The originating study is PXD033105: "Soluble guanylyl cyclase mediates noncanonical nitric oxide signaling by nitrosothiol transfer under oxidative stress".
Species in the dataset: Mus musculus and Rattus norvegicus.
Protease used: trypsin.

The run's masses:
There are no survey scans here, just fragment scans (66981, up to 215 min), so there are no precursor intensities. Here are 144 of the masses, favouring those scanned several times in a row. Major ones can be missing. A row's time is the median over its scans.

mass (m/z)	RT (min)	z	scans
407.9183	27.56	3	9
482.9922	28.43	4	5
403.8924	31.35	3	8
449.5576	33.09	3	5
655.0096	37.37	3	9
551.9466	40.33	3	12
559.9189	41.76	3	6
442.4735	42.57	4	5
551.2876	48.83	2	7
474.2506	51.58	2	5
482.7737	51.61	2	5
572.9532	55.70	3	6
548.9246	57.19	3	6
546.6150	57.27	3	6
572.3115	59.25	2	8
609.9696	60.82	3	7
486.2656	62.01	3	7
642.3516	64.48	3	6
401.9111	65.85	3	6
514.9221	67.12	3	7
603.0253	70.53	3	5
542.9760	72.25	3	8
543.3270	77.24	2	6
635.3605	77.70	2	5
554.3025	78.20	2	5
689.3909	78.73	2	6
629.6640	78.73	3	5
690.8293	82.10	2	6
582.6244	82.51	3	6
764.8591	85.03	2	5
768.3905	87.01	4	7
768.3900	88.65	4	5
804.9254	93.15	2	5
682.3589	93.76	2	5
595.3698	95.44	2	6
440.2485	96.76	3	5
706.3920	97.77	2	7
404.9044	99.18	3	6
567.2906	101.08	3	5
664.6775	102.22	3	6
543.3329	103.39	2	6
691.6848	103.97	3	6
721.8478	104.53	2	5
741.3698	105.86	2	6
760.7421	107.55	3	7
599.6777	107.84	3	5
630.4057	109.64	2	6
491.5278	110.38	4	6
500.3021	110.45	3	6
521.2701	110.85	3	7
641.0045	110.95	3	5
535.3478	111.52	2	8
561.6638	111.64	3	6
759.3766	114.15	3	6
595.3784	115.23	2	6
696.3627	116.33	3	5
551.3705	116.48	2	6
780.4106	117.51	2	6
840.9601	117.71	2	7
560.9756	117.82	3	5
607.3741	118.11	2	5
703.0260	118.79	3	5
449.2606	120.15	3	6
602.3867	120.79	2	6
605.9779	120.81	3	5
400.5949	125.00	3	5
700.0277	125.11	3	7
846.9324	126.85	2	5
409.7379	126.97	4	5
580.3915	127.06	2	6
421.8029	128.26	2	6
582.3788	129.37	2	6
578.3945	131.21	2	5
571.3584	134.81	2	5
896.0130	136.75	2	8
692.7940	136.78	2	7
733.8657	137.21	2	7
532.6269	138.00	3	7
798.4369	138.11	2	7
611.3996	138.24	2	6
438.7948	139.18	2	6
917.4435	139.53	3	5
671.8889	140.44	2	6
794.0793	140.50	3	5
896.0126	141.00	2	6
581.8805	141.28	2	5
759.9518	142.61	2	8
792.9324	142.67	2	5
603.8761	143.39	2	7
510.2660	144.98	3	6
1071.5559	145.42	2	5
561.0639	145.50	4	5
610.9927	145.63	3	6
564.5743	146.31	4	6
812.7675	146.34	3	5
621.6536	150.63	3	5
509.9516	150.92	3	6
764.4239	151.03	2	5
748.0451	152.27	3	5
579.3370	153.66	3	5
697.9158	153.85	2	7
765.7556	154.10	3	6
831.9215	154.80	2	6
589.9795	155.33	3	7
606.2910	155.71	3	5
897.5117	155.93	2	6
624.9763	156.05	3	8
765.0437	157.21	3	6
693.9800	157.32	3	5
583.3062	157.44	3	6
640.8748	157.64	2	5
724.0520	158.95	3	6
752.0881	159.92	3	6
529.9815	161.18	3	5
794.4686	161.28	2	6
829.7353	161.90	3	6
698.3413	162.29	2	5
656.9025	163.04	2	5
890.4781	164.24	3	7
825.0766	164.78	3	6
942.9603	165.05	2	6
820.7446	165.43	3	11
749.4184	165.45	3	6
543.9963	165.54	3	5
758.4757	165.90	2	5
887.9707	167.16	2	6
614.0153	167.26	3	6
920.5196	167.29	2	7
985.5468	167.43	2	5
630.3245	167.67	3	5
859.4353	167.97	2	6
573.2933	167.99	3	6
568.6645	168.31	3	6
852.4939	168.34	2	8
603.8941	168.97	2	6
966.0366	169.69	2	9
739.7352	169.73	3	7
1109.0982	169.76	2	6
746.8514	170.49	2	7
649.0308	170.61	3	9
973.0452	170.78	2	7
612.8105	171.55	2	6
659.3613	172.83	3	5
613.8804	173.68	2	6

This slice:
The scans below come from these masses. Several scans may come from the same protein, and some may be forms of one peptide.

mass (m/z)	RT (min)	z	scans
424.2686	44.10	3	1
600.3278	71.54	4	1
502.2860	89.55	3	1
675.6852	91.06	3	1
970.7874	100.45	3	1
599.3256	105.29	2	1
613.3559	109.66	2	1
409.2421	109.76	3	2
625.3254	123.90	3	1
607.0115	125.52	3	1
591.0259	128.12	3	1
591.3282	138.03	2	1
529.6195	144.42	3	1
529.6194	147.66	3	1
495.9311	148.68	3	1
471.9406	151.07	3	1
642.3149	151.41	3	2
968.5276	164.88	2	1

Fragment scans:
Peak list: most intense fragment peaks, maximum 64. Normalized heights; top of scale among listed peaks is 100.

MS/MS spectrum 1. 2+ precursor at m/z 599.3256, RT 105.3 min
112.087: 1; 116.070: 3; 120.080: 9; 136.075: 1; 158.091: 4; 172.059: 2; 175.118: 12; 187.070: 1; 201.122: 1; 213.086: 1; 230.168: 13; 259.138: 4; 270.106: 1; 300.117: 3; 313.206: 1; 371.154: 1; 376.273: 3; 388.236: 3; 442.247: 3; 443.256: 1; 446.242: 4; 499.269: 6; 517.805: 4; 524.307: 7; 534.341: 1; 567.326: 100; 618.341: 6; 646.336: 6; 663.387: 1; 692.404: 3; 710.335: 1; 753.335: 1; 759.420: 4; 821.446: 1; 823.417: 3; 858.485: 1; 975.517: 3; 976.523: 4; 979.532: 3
Leading candidate: [TMT6plex]-M[Oxidation]EGFIVTR (prob. 99%)
Fragment ions: 112.09 [imm R-NH3]; 120.08 [imm F]; 158.09 [y1-NH3]; 175.12 [y1]; 230.17 [whole tag]; 259.14 [y2-NH3]; 442.25 [b2-CH4SO]; 499.27 [b3-CH4SO]; 567.33 [p-CH4SO(2+)]; 646.34 [b4-CH4SO]; 692.40 [y6]; 710.34 [b4]; 759.42 [b5-CH4SO]; 821.45 [y7]; 823.42 [b5]; 858.49 [b6-CH4SO]

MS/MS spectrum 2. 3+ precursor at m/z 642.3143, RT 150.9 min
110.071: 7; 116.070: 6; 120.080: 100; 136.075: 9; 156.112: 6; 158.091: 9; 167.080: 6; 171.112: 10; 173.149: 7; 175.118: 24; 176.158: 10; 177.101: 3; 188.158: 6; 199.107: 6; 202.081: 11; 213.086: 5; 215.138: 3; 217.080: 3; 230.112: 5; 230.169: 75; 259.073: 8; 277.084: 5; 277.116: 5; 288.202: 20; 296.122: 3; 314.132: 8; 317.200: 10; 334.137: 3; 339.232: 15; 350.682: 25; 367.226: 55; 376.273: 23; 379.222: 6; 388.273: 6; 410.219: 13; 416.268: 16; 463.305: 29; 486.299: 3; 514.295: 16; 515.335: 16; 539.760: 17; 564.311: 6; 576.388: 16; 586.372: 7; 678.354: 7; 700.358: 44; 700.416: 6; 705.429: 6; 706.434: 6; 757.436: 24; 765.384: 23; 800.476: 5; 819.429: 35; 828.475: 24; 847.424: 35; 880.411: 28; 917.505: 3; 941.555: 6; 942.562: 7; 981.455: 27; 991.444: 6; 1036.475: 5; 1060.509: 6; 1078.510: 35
Leading candidate: [TMT6plex]-HFEGFPTDSNFELR (prob. 99%)
Fragment ions: 110.07 [imm H]; 120.08 [imm F]; 158.09 [y1-NH3]; 171.11 [int. PT-CO]; 175.12 [y1]; 199.11 [int. PT]; 202.08 [int. SN]; 217.08 [int. TD]; 230.17 [whole tag]; 277.12 [int. FE]; 288.20 [y2]; 296.12 [int. PTD-H2O]; 314.13 [int. PTD]; 334.14 [int. FEG]; 339.23 [a1]; 350.68 [b4(2+)]; 367.23 [b1]; 486.30 [a2]; 514.30 [b2]; 539.76 [y9(2+)]; 564.31 [y4]; 678.35 [y5]; 700.36 [b4]; 765.38 [y6]; 819.43 [a5]; 847.42 [b5]; 880.41 [y7]; 981.46 [y8]; 1060.51 [y9-H2O]; 1078.51 [y9]

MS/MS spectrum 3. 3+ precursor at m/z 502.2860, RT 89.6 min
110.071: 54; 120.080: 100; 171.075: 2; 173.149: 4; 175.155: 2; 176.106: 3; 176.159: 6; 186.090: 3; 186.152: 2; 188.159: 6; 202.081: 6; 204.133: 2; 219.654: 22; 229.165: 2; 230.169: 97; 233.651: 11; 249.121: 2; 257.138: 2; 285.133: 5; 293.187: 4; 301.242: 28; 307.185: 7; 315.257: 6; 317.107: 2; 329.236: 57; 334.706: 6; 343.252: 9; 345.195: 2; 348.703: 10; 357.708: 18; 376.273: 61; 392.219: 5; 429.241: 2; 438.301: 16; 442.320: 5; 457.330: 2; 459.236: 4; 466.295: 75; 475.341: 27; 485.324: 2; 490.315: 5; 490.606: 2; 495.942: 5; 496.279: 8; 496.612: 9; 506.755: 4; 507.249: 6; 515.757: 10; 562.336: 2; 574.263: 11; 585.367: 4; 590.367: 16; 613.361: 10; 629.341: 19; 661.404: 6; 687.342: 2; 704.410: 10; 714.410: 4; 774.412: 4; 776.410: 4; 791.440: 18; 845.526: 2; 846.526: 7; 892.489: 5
Leading candidate: [TMT6plex]-VHFTSNDVK[TMT6plex] (prob. 99%)
Fragment ions: 110.07 [imm H]; 120.08 [imm F]; 202.08 [int. SN]; 230.17 [whole tag]; 233.65 [b2(2+)]; 249.12 [int. FT]; 257.14 [int. HF-CO]; 285.13 [int. HF]; 301.24 [a1]; 307.19 [b3(2+)]; 317.11 [int. SND]; 329.24 [b1]; 348.70 [b4-H2O(2+)]; 357.71 [b4(2+)]; 376.27 [y1]; 392.22 [b5-H2O(2+)]; 438.30 [a2]; 457.33 [y2-H2O]; 466.30 [b2]; 475.34 [y2]; 496.28 [p-H2O(3+)]; 496.61 [p-NH3(3+)]; 506.76 [b7-H2O(2+)]; 507.25 [b7-NH3(2+)]; 515.76 [b7(2+)]; 585.37 [a3]; 590.37 [y3]; 613.36 [b3]; 704.41 [y4]; 714.41 [b4]; 774.41 [y5-NH3]; 791.44 [y5]; 892.49 [y6]

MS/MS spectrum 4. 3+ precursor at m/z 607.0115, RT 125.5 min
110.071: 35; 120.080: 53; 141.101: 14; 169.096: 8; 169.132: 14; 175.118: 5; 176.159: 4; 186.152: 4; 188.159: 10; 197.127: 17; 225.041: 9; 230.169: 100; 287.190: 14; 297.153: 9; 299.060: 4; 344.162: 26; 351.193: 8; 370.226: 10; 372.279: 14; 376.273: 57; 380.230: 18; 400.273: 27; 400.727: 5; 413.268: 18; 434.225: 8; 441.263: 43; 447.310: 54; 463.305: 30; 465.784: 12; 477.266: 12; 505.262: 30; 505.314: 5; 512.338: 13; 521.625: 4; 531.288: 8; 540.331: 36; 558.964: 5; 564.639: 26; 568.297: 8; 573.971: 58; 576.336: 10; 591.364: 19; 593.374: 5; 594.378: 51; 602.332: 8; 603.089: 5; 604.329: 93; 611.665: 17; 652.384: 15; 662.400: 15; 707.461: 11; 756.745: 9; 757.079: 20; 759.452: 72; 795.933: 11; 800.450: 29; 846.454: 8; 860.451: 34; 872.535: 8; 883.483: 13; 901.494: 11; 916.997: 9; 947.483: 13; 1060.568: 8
Leading candidate: [TMT6plex]-M[Oxidation]GAVPVM[Oxidation]IPAQSK[TMT6plex] (prob. 99%)
Fragment ions: 230.17 [whole tag]; 297.15 [int. PAQ]; 344.16 [int. PVM[Oxidation]]; 370.23 [b2-CH4SO]; 376.27 [y1]; 380.23 [y5(2+)]; 434.23 [b2]; 441.26 [b3-CH4SO]; 463.31 [y2]; 477.27 [a3]; 505.26 [b3]; 540.33 [b4-CH4SO]; 576.34 [a4]; 591.36 [y3]; 604.33 [b4]; 662.40 [y4]; 759.45 [y5]; 800.45 [b6]; 872.54 [y6]; 883.48 [b7-CH4SO]; 947.48 [b7]; 1060.57 [b8]

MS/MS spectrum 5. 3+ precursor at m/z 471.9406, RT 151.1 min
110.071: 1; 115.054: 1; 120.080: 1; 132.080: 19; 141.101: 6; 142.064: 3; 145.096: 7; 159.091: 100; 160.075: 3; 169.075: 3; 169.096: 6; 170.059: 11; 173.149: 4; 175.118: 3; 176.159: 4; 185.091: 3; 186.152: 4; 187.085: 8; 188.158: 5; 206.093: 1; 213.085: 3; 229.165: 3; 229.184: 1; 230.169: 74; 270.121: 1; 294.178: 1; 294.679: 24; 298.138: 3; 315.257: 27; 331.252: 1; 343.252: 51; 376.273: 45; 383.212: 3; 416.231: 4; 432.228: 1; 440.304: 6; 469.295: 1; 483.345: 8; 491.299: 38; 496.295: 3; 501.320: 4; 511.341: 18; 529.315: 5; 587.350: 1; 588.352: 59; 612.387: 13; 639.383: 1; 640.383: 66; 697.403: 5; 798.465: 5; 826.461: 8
Leading candidate: [TMT6plex]-LPAEWPDK[TMT6plex] (prob. 99%)
Fragment ions: 141.10 [int. PA-CO]; 159.09 [imm W]; 169.10 [int. PA]; 185.09 [int. PD-CO]; 213.09 [int. PD]; 230.17 [whole tag]; 294.68 [y3(2+)]; 298.14 [int. PAE]; 315.26 [a1]; 343.25 [b1]; 376.27 [y1]; 440.30 [b2]; 483.35 [a3]; 491.30 [y2]; 511.34 [b3]; 588.35 [y3]; 612.39 [a4]; 640.38 [b4]; 798.47 [a5]; 826.46 [b5]

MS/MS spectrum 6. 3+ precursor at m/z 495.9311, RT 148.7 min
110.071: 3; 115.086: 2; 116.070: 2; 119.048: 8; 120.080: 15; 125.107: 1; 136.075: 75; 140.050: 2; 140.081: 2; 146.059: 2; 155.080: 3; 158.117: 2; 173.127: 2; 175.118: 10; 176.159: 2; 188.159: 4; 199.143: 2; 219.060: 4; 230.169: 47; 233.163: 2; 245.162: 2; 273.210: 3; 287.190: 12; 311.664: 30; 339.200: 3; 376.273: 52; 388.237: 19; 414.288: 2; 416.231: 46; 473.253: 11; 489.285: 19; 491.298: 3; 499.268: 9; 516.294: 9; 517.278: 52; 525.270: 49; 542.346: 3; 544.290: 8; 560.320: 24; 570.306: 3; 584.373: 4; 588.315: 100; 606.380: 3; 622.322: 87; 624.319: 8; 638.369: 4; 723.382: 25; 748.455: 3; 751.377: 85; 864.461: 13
Leading candidate: [TMT6plex]-GETAYLPC[Methylthio]K[TMT6plex] (prob. 99%)
Fragment ions: 136.08 [imm Y]; 230.17 [whole tag]; 287.19 [b1]; 311.66 [y3(2+)]; 376.27 [y1]; 388.24 [a2]; 416.23 [b2]; 489.29 [a3]; 499.27 [b3-H2O]; 517.28 [b3]; 525.27 [y2]; 560.32 [a4]; 570.31 [b4-H2O]; 588.32 [b4]; 622.32 [y3]; 723.38 [a5]; 751.38 [b5]; 864.46 [b6]

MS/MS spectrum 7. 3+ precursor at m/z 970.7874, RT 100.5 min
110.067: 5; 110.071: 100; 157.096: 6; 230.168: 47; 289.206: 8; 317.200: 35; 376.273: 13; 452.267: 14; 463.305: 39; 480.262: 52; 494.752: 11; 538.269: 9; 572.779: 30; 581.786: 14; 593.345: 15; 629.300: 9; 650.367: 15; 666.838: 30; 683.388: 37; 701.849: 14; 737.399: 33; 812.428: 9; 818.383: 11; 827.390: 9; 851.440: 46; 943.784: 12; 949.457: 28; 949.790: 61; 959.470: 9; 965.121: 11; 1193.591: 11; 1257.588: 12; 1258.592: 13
Leading candidate: [TMT6plex]-SYIGSNHSSLGSM[Oxidation]SPSNM[Oxidation]EGYSK[TMT6plex] (prob. 99%)
Fragment ions: 110.07 [imm H]; 230.17 [whole tag]; 289.21 [a1]; 317.20 [b1]; 376.27 [y1]; 452.27 [a2]; 463.31 [y2]; 480.26 [b2]; 494.75 [b7(2+)]; 538.27 [b8(2+)]; 572.78 [b9-H2O(2+)]; 581.79 [b9(2+)]; 593.35 [b3]; 629.30 [y9(2+)]; 650.37 [b4]; 666.84 [b11(2+)]; 683.39 [y4]; 737.40 [b5]; 812.43 [y5]; 818.38 [b14-H2O(2+)]; 827.39 [b14(2+)]; 851.44 [b6]; 949.46 [p-CH4SO(3+)]; 949.79 [p-CH4SO(3+)+i]; 959.47 [y6]; 1193.59 [y9-CH4SO]; 1257.59 [y9]; 1258.59 [y9+i]

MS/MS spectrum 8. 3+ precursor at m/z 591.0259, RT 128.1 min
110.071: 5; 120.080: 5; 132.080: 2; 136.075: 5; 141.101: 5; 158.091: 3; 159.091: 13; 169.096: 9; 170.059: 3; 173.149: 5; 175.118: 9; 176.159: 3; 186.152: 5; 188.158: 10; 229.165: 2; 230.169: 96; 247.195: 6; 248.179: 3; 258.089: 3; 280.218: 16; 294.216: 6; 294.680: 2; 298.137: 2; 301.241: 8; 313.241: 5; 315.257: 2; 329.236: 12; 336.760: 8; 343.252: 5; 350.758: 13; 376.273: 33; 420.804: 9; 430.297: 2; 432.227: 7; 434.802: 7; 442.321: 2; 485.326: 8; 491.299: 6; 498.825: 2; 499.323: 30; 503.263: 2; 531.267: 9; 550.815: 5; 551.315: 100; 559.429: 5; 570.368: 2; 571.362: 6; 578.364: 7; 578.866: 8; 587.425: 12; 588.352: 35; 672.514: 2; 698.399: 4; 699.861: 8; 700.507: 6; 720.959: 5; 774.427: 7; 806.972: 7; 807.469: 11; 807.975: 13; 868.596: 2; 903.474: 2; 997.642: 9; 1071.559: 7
Compared with scan 5, the neutral mass is about 357.26 Da heavier. The peaks in common include scan 5's y1, y2, y3 and y3(2+). Shifted by that mass: that scan's b1 to 700.51 (b2 here), b3 to 868.60 (b4 here), b4 to 997.64 (b5 here).
Leading candidate: [TMT6plex]-K[TMT6plex]LPAEWPDK[TMT6plex] (prob. 99%)
Fragment ions: 159.09 [imm W]; 230.17 [whole tag]; 294.22 [b1(2+)]; 294.68 [y3(2+)]; 298.14 [int. PAE]; 350.76 [b2(2+)]; 376.27 [y1]; 434.80 [b4(2+)]; 491.30 [y2]; 499.32 [b5(2+)]; 559.43 [a1]; 587.43 [b1]; 588.35 [y3]; 672.51 [a2]; 698.40 [b8(2+)]; 700.51 [b2]; 774.43 [y4]; 868.60 [b4]; 903.47 [y5]; 997.64 [b5]; 1071.56 [y7]

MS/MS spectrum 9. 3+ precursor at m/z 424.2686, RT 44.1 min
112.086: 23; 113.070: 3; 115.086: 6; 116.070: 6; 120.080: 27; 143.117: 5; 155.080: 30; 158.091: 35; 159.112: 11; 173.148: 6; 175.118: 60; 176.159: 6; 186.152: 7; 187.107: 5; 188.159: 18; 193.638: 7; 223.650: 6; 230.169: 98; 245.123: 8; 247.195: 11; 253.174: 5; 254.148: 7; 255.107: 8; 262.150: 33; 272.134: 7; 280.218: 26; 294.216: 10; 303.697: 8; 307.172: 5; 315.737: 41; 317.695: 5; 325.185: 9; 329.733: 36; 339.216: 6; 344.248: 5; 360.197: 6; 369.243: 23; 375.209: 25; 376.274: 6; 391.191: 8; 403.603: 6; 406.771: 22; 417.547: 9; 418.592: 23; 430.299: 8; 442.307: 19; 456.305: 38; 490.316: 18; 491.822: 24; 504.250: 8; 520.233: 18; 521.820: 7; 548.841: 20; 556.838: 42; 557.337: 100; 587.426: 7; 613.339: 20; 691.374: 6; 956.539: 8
Leading candidate: [TMT6plex]-K[TMT6plex]APGVANR (prob. 99%)
Fragment ions: 112.09 [imm R-NH3]; 158.09 [y1-NH3]; 175.12 [y1]; 230.17 [whole tag]; 254.15 [int. PGV]; 272.13 [y2-NH3]; 294.22 [b1(2+)]; 307.17 [y6(2+)]; 325.19 [int. APGV]; 329.73 [b2(2+)]; 360.20 [y3]; 406.77 [b4(2+)]; 418.59 [p-NH3(3+)]; 456.31 [b5(2+)]; 491.82 [b6(2+)]; 548.84 [b7(2+)]; 587.43 [b1]; 613.34 [y6]

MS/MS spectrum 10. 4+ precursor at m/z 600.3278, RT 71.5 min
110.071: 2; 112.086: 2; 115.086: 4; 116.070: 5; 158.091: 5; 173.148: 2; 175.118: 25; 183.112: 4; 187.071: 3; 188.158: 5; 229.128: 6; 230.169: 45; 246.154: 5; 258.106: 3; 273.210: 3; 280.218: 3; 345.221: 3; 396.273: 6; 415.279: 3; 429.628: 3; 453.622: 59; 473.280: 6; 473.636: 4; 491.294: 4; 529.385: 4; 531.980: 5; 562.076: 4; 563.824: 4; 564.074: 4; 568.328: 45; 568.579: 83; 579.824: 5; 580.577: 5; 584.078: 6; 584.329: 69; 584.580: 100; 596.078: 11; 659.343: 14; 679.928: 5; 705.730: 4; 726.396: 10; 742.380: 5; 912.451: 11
Leading candidate: [TMT6plex]-K[TMT6plex]LK[TMT6plex]EGDSM[Oxidation]M[Oxidation]GEQVAR (prob. 99%)
Fragment ions: 112.09 [imm R-NH3]; 158.09 [y1-NH3]; 175.12 [y1]; 229.13 [y2-NH3]; 230.17 [whole tag]; 246.15 [y2]; 345.22 [y3]; 396.27 [b4(3+)]; 415.28 [b5(3+)]; 453.62 [b6(3+)]; 473.28 [y4]; 529.39 [b3(2+)]; 584.33 [p-CH4SO(4+)]; 584.58 [p-CH4SO(4+)+i]; 659.34 [y6]; 679.93 [b6(2+)]; 742.38 [y7-CH4SO]

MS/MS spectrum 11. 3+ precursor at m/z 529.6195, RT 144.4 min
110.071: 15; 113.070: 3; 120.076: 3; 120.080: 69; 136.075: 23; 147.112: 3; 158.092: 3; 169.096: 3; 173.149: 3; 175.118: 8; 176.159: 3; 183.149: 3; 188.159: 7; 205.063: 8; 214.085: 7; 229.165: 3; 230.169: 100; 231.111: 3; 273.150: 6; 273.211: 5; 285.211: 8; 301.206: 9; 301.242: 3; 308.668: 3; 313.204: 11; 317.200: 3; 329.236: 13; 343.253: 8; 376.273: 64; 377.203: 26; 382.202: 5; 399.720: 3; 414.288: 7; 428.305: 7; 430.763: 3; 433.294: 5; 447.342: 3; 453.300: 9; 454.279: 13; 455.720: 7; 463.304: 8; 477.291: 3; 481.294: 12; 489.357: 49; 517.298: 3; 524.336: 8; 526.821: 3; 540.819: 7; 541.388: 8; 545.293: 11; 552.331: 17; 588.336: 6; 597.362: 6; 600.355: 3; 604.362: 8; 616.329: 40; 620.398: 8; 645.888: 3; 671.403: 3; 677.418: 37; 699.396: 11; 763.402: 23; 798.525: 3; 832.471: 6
Leading candidate: [TMT6plex]-M[Oxidation]PAAFM[Oxidation]GMLK[TMT6plex] (prob. 99%)
Fragment ions: 120.08 [imm F]; 169.10 [int. PA]; 205.06 [int. M[Oxidation]G]; 230.17 [whole tag]; 376.27 [y1]; 377.20 [b1]; 481.29 [b3-CH4SO]; 489.36 [y2]; 517.30 [a3]; 545.29 [b3]; 552.33 [b4-CH4SO]; 588.34 [a4]; 616.33 [b4]; 620.40 [y3]; 677.42 [y4]; 699.40 [b5-CH4SO]; 763.40 [b5]

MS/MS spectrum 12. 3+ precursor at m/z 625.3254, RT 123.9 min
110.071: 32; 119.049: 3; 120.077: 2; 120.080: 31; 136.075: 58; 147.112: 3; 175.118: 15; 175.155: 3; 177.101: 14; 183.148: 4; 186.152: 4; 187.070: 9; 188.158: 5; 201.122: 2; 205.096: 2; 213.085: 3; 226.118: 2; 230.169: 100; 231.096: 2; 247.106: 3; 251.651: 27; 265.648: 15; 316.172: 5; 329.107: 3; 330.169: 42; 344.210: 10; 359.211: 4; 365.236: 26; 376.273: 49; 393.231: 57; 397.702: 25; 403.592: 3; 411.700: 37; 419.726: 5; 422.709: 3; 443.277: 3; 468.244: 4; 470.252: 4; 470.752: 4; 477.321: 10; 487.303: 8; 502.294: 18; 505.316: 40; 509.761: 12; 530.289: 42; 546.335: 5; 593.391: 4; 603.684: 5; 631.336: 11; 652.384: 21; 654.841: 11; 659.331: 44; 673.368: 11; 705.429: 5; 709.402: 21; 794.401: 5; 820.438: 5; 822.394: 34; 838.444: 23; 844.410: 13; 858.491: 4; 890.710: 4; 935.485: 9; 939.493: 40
Leading candidate: [TMT6plex]-YHEYITEGFEK[TMT6plex] (prob. 99%)
Fragment ions: 110.07 [imm H]; 120.08 [imm F]; 136.08 [imm Y]; 177.10 [int. GF-CO]; 187.07 [int. EG]; 205.10 [int. GF]; 213.09 [int. TE-H2O]; 230.17 [whole tag]; 231.10 [int. TE]; 265.65 [b2(2+)]; 330.17 [b3(2+)]; 365.24 [a1]; 376.27 [y1]; 393.23 [b1]; 411.70 [b4(2+)]; 419.73 [y5(2+)]; 468.24 [b5(2+)]; 470.25 [y6(2+)]; 470.75 [y6(2+)+i]; 487.30 [y2-H2O]; 502.29 [a2]; 505.32 [y2]; 509.76 [b6-H2O(2+)]; 530.29 [b2]; 631.34 [a3]; 652.38 [y3]; 659.33 [b3]; 709.40 [y4]; 794.40 [a4]; 820.44 [y5-H2O]; 822.39 [b4]; 838.44 [y5]; 935.49 [b5]; 939.49 [y6]

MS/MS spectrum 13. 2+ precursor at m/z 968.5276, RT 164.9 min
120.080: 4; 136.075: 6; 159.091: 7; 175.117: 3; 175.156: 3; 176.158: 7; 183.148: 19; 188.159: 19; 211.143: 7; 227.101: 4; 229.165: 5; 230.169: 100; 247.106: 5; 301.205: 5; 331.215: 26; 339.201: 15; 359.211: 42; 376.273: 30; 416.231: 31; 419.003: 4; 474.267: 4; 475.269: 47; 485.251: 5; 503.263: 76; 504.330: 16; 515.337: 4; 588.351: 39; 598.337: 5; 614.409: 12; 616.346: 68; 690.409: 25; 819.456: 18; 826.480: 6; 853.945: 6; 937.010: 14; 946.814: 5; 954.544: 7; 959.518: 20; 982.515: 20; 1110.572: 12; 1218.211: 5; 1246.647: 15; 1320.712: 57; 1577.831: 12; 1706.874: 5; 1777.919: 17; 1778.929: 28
Leading candidate: [TMT6plex]-EGSLPLQYEWQK[TMT6plex] (prob. 99%)
Fragment ions: 136.08 [imm Y]; 159.09 [imm W]; 183.15 [int. LP-CO]; 211.14 [int. LP]; 230.17 [whole tag]; 331.22 [a1]; 339.20 [int. PLQ]; 359.21 [b1]; 376.27 [y1]; 416.23 [b2]; 475.27 [a3]; 485.25 [b3-H2O]; 503.26 [b3]; 504.33 [y2]; 588.35 [a4]; 598.34 [b4-H2O]; 616.35 [b4]; 690.41 [y3]; 819.46 [y4]; 826.48 [b6]; 954.54 [b7]; 959.52 [p-H2O(2+)]; 982.52 [y5]; 1110.57 [y6]; 1246.65 [b9]; 1320.71 [y8]; 1577.83 [y11]

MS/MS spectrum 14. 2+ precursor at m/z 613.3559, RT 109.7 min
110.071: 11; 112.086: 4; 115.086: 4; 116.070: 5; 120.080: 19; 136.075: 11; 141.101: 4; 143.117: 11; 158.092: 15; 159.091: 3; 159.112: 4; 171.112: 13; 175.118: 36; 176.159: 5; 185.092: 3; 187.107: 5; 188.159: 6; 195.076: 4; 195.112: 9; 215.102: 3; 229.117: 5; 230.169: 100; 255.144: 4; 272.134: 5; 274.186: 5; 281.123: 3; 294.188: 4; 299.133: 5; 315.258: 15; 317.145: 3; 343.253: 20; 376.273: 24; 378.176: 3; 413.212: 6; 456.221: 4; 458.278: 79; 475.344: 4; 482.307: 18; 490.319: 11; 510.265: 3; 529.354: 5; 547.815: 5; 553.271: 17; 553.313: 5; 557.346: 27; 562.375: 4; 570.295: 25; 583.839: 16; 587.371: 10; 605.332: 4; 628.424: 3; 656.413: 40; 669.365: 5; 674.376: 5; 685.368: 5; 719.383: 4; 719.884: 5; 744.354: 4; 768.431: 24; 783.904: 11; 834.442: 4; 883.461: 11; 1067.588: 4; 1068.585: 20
Leading candidate: [TMT6plex]-LDVVPPSNR (prob. 99%)
Fragment ions: 112.09 [imm R-NH3]; 158.09 [y1-NH3]; 175.12 [y1]; 185.09 [int. PS]; 187.11 [int. DV-CO]; 195.11 [int. PP]; 215.10 [int. DV]; 230.17 [whole tag]; 272.13 [y2-NH3]; 281.12 [int. PSN-H2O]; 299.13 [int. PSN]; 315.26 [a1]; 343.25 [b1]; 456.22 [y4-NH3]; 458.28 [b2]; 529.35 [a3]; 553.27 [y5-NH3]; 557.35 [b3]; 570.30 [y5]; 656.41 [b4]; 669.37 [y6]; 768.43 [y7]; 883.46 [y8]

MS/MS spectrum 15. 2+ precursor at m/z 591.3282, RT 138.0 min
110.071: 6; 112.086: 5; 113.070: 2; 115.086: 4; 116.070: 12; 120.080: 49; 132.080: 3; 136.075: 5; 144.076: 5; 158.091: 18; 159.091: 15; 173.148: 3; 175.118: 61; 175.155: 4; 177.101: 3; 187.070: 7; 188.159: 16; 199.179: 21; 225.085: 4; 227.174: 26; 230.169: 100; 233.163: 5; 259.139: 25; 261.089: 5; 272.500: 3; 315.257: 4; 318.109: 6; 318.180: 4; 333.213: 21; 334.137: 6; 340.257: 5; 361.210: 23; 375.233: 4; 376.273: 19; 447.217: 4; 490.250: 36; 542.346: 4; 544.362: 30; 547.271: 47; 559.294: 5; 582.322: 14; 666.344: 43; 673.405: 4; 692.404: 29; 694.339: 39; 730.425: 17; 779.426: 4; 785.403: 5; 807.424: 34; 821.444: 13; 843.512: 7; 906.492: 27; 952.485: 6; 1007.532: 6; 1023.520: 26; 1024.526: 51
Compared with scan 1, this peptide measures about 15.99 Da lighter. Shared peaks include scan 1's y1, y6 and y7. Moved by the same mass: that scan's b4 to 694.34, b5 to 807.42.
Leading candidate: [TMT6plex]-MEGFIVTR (prob. 99%)
Fragment ions: 112.09 [imm R-NH3]; 120.08 [imm F]; 158.09 [y1-NH3]; 175.12 [y1]; 187.07 [int. EG]; 230.17 [whole tag]; 259.14 [y2-NH3]; 318.18 [int. GFI]; 333.21 [a1]; 334.14 [int. EGF]; 361.21 [b1]; 375.23 [y3]; 490.25 [b2]; 547.27 [b3]; 582.32 [p-H2O(2+)]; 666.34 [a4]; 692.40 [y6]; 694.34 [b4]; 779.43 [a5]; 807.42 [b5]; 821.44 [y7]; 906.49 [b6]; 1007.53 [b7]

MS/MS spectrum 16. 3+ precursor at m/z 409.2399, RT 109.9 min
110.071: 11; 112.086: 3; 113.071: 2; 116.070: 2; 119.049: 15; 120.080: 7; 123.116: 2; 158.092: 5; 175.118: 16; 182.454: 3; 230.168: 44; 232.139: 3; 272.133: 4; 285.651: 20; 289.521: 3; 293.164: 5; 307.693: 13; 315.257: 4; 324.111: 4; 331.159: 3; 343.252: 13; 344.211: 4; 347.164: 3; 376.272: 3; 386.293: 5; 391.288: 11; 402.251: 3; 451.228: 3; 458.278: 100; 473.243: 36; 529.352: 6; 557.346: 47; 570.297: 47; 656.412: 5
The same neutral mass as scan 14, at another charge and at about the same time. Recurring here: that scan's b1, b2, b3, b4, y1 and y5.
Leading candidate: [TMT6plex]-LDVVPPSNR (prob. 99%)
Fragment ions: 112.09 [imm R-NH3]; 158.09 [y1-NH3]; 175.12 [y1]; 230.17 [whole tag]; 272.13 [y2-NH3]; 285.65 [y5(2+)]; 315.26 [a1]; 343.25 [b1]; 458.28 [b2]; 473.24 [y4]; 529.35 [a3]; 557.35 [b3]; 570.30 [y5]; 656.41 [b4]

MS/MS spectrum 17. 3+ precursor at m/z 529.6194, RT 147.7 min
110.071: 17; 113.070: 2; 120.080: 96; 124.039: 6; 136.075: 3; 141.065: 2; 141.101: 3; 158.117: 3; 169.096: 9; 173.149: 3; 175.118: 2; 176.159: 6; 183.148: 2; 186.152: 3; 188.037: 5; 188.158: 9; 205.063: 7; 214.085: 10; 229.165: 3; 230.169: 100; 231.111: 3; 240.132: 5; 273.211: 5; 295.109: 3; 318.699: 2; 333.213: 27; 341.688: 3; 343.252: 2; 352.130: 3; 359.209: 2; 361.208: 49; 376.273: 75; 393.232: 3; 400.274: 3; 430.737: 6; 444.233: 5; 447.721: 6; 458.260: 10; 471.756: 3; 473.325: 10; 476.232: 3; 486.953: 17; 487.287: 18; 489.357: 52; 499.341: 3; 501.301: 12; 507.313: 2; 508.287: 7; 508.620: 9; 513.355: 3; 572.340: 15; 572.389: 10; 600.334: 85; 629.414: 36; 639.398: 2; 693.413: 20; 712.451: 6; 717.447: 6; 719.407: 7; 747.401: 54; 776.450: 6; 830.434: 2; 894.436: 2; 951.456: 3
Leading candidate: [TMT6plex]-MPAAFM[Oxidation]GM[Oxidation]LK[TMT6plex] (prob. 99%)
Fragment ions: 120.08 [imm F]; 141.10 [int. PA-CO]; 169.10 [int. PA]; 205.06 [int. M[Oxidation]G]; 230.17 [whole tag]; 240.13 [int. PAA]; 295.11 [int. FM[Oxidation]]; 318.70 [y3(2+)]; 333.21 [a1]; 352.13 [int. FM[Oxidation]G]; 361.21 [b1]; 376.27 [y1]; 458.26 [b2]; 489.36 [y2]; 501.30 [a3]; 508.29 [p-CH4SO(3+)]; 508.62 [p-CH4SO(3+)+i]; 572.34 [a4]; 572.39 [y3-CH4SO]; 600.33 [b4]; 629.41 [y4-CH4SO]; 693.41 [y4]; 719.41 [a5]; 747.40 [b5]; 776.45 [y5-CH4SO]; 830.43 [b6-CH4SO]; 894.44 [b6]; 951.46 [b7]

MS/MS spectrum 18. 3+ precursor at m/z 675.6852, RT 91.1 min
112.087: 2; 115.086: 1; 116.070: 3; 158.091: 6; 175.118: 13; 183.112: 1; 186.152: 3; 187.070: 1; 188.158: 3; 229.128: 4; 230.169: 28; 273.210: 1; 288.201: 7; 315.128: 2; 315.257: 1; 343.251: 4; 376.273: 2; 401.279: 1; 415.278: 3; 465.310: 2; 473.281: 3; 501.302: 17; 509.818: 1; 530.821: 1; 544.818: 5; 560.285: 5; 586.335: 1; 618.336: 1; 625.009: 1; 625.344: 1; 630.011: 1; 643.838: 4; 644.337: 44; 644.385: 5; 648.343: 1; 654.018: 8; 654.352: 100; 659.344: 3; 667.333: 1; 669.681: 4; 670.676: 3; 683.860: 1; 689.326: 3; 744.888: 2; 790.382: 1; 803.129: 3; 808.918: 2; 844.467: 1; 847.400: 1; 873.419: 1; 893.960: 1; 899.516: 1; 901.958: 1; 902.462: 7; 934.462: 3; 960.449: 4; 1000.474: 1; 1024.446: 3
Against scan 10, this peptide measures about 373.25 Da lighter. Shared peaks include that scan's y1, y4 and y6.
Leading candidate: [TMT6plex]-LK[TMT6plex]EGDSM[Oxidation]MGEQVAR (prob. 98%)
Fragment ions: 112.09 [imm R-NH3]; 158.09 [y1-NH3]; 175.12 [y1]; 229.13 [y2-NH3]; 230.17 [whole tag]; 315.13 [int. GEQ]; 315.26 [a1]; 343.25 [b1]; 415.28 [b3(2+)]; 473.28 [y4]; 501.30 [b5(2+)]; 544.82 [b6(2+)]; 618.34 [b7(2+)]; 654.35 [p-CH4SO(3+)]; 659.34 [y6]; 669.68 [p-H2O(3+)]; 683.86 [b8(2+)]; 790.38 [y7]; 873.42 [y8-CH4SO]; 960.45 [y9-CH4SO]; 1024.45 [y9]

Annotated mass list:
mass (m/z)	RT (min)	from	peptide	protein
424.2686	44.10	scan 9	[TMT6plex]-K[TMT6plex]APGVANR	Cxadr
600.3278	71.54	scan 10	[TMT6plex]-K[TMT6plex]LK[TMT6plex]EGDSM[Oxidation]M[Oxidation]GEQVAR	Ptgr1
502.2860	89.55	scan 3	[TMT6plex]-VHFTSNDVK[TMT6plex]	Cxadr
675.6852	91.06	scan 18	[TMT6plex]-LK[TMT6plex]EGDSM[Oxidation]MGEQVAR	Ptgr1
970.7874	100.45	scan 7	[TMT6plex]-SYIGSNHSSLGSM[Oxidation]SPSNM[Oxidation]EGYSK[TMT6plex]	Cxadr
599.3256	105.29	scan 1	[TMT6plex]-M[Oxidation]EGFIVTR	Ptgr1
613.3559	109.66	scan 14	[TMT6plex]-LDVVPPSNR	Cxadr
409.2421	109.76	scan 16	[TMT6plex]-LDVVPPSNR	Cxadr
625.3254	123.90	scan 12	[TMT6plex]-YHEYITEGFEK[TMT6plex]	Ptgr1
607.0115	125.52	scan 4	[TMT6plex]-M[Oxidation]GAVPVM[Oxidation]IPAQSK[TMT6plex]	Cxadr
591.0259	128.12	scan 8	[TMT6plex]-K[TMT6plex]LPAEWPDK[TMT6plex]	Ptgr1
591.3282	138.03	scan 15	[TMT6plex]-MEGFIVTR	Ptgr1
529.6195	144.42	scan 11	[TMT6plex]-M[Oxidation]PAAFM[Oxidation]GMLK[TMT6plex]	Ptgr1
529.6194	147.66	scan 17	[TMT6plex]-MPAAFM[Oxidation]GM[Oxidation]LK[TMT6plex]	Ptgr1
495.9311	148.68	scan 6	[TMT6plex]-GETAYLPC[Methylthio]K[TMT6plex]	Cxadr
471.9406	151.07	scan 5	[TMT6plex]-LPAEWPDK[TMT6plex]	Ptgr1
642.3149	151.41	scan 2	[TMT6plex]-HFEGFPTDSNFELR	Ptgr1
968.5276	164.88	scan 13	[TMT6plex]-EGSLPLQYEWQK[TMT6plex]	Cxadr

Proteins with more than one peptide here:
- Scans 1, 2, 5, 8, 10, 11, 12, 15, 17 and 18: 8 peptides of Prostaglandin reductase 1 (Ptgr1, P97584, Rattus norvegicus). These scans cover residues 12-25, 56-70, 104-112, 267-274 and 298-318 of its 329 residues.
- Scans 3, 4, 6, 7, 9, 13, 14 and 16: 7 peptides of Coxsackievirus and adenovirus receptor homolog (Cxadr, Q9R066, Rattus norvegicus). These scans cover residues 34-42, 91-99, 124-131, 166-177, 227-235, 293-315 and 348-360 of its 365 residues.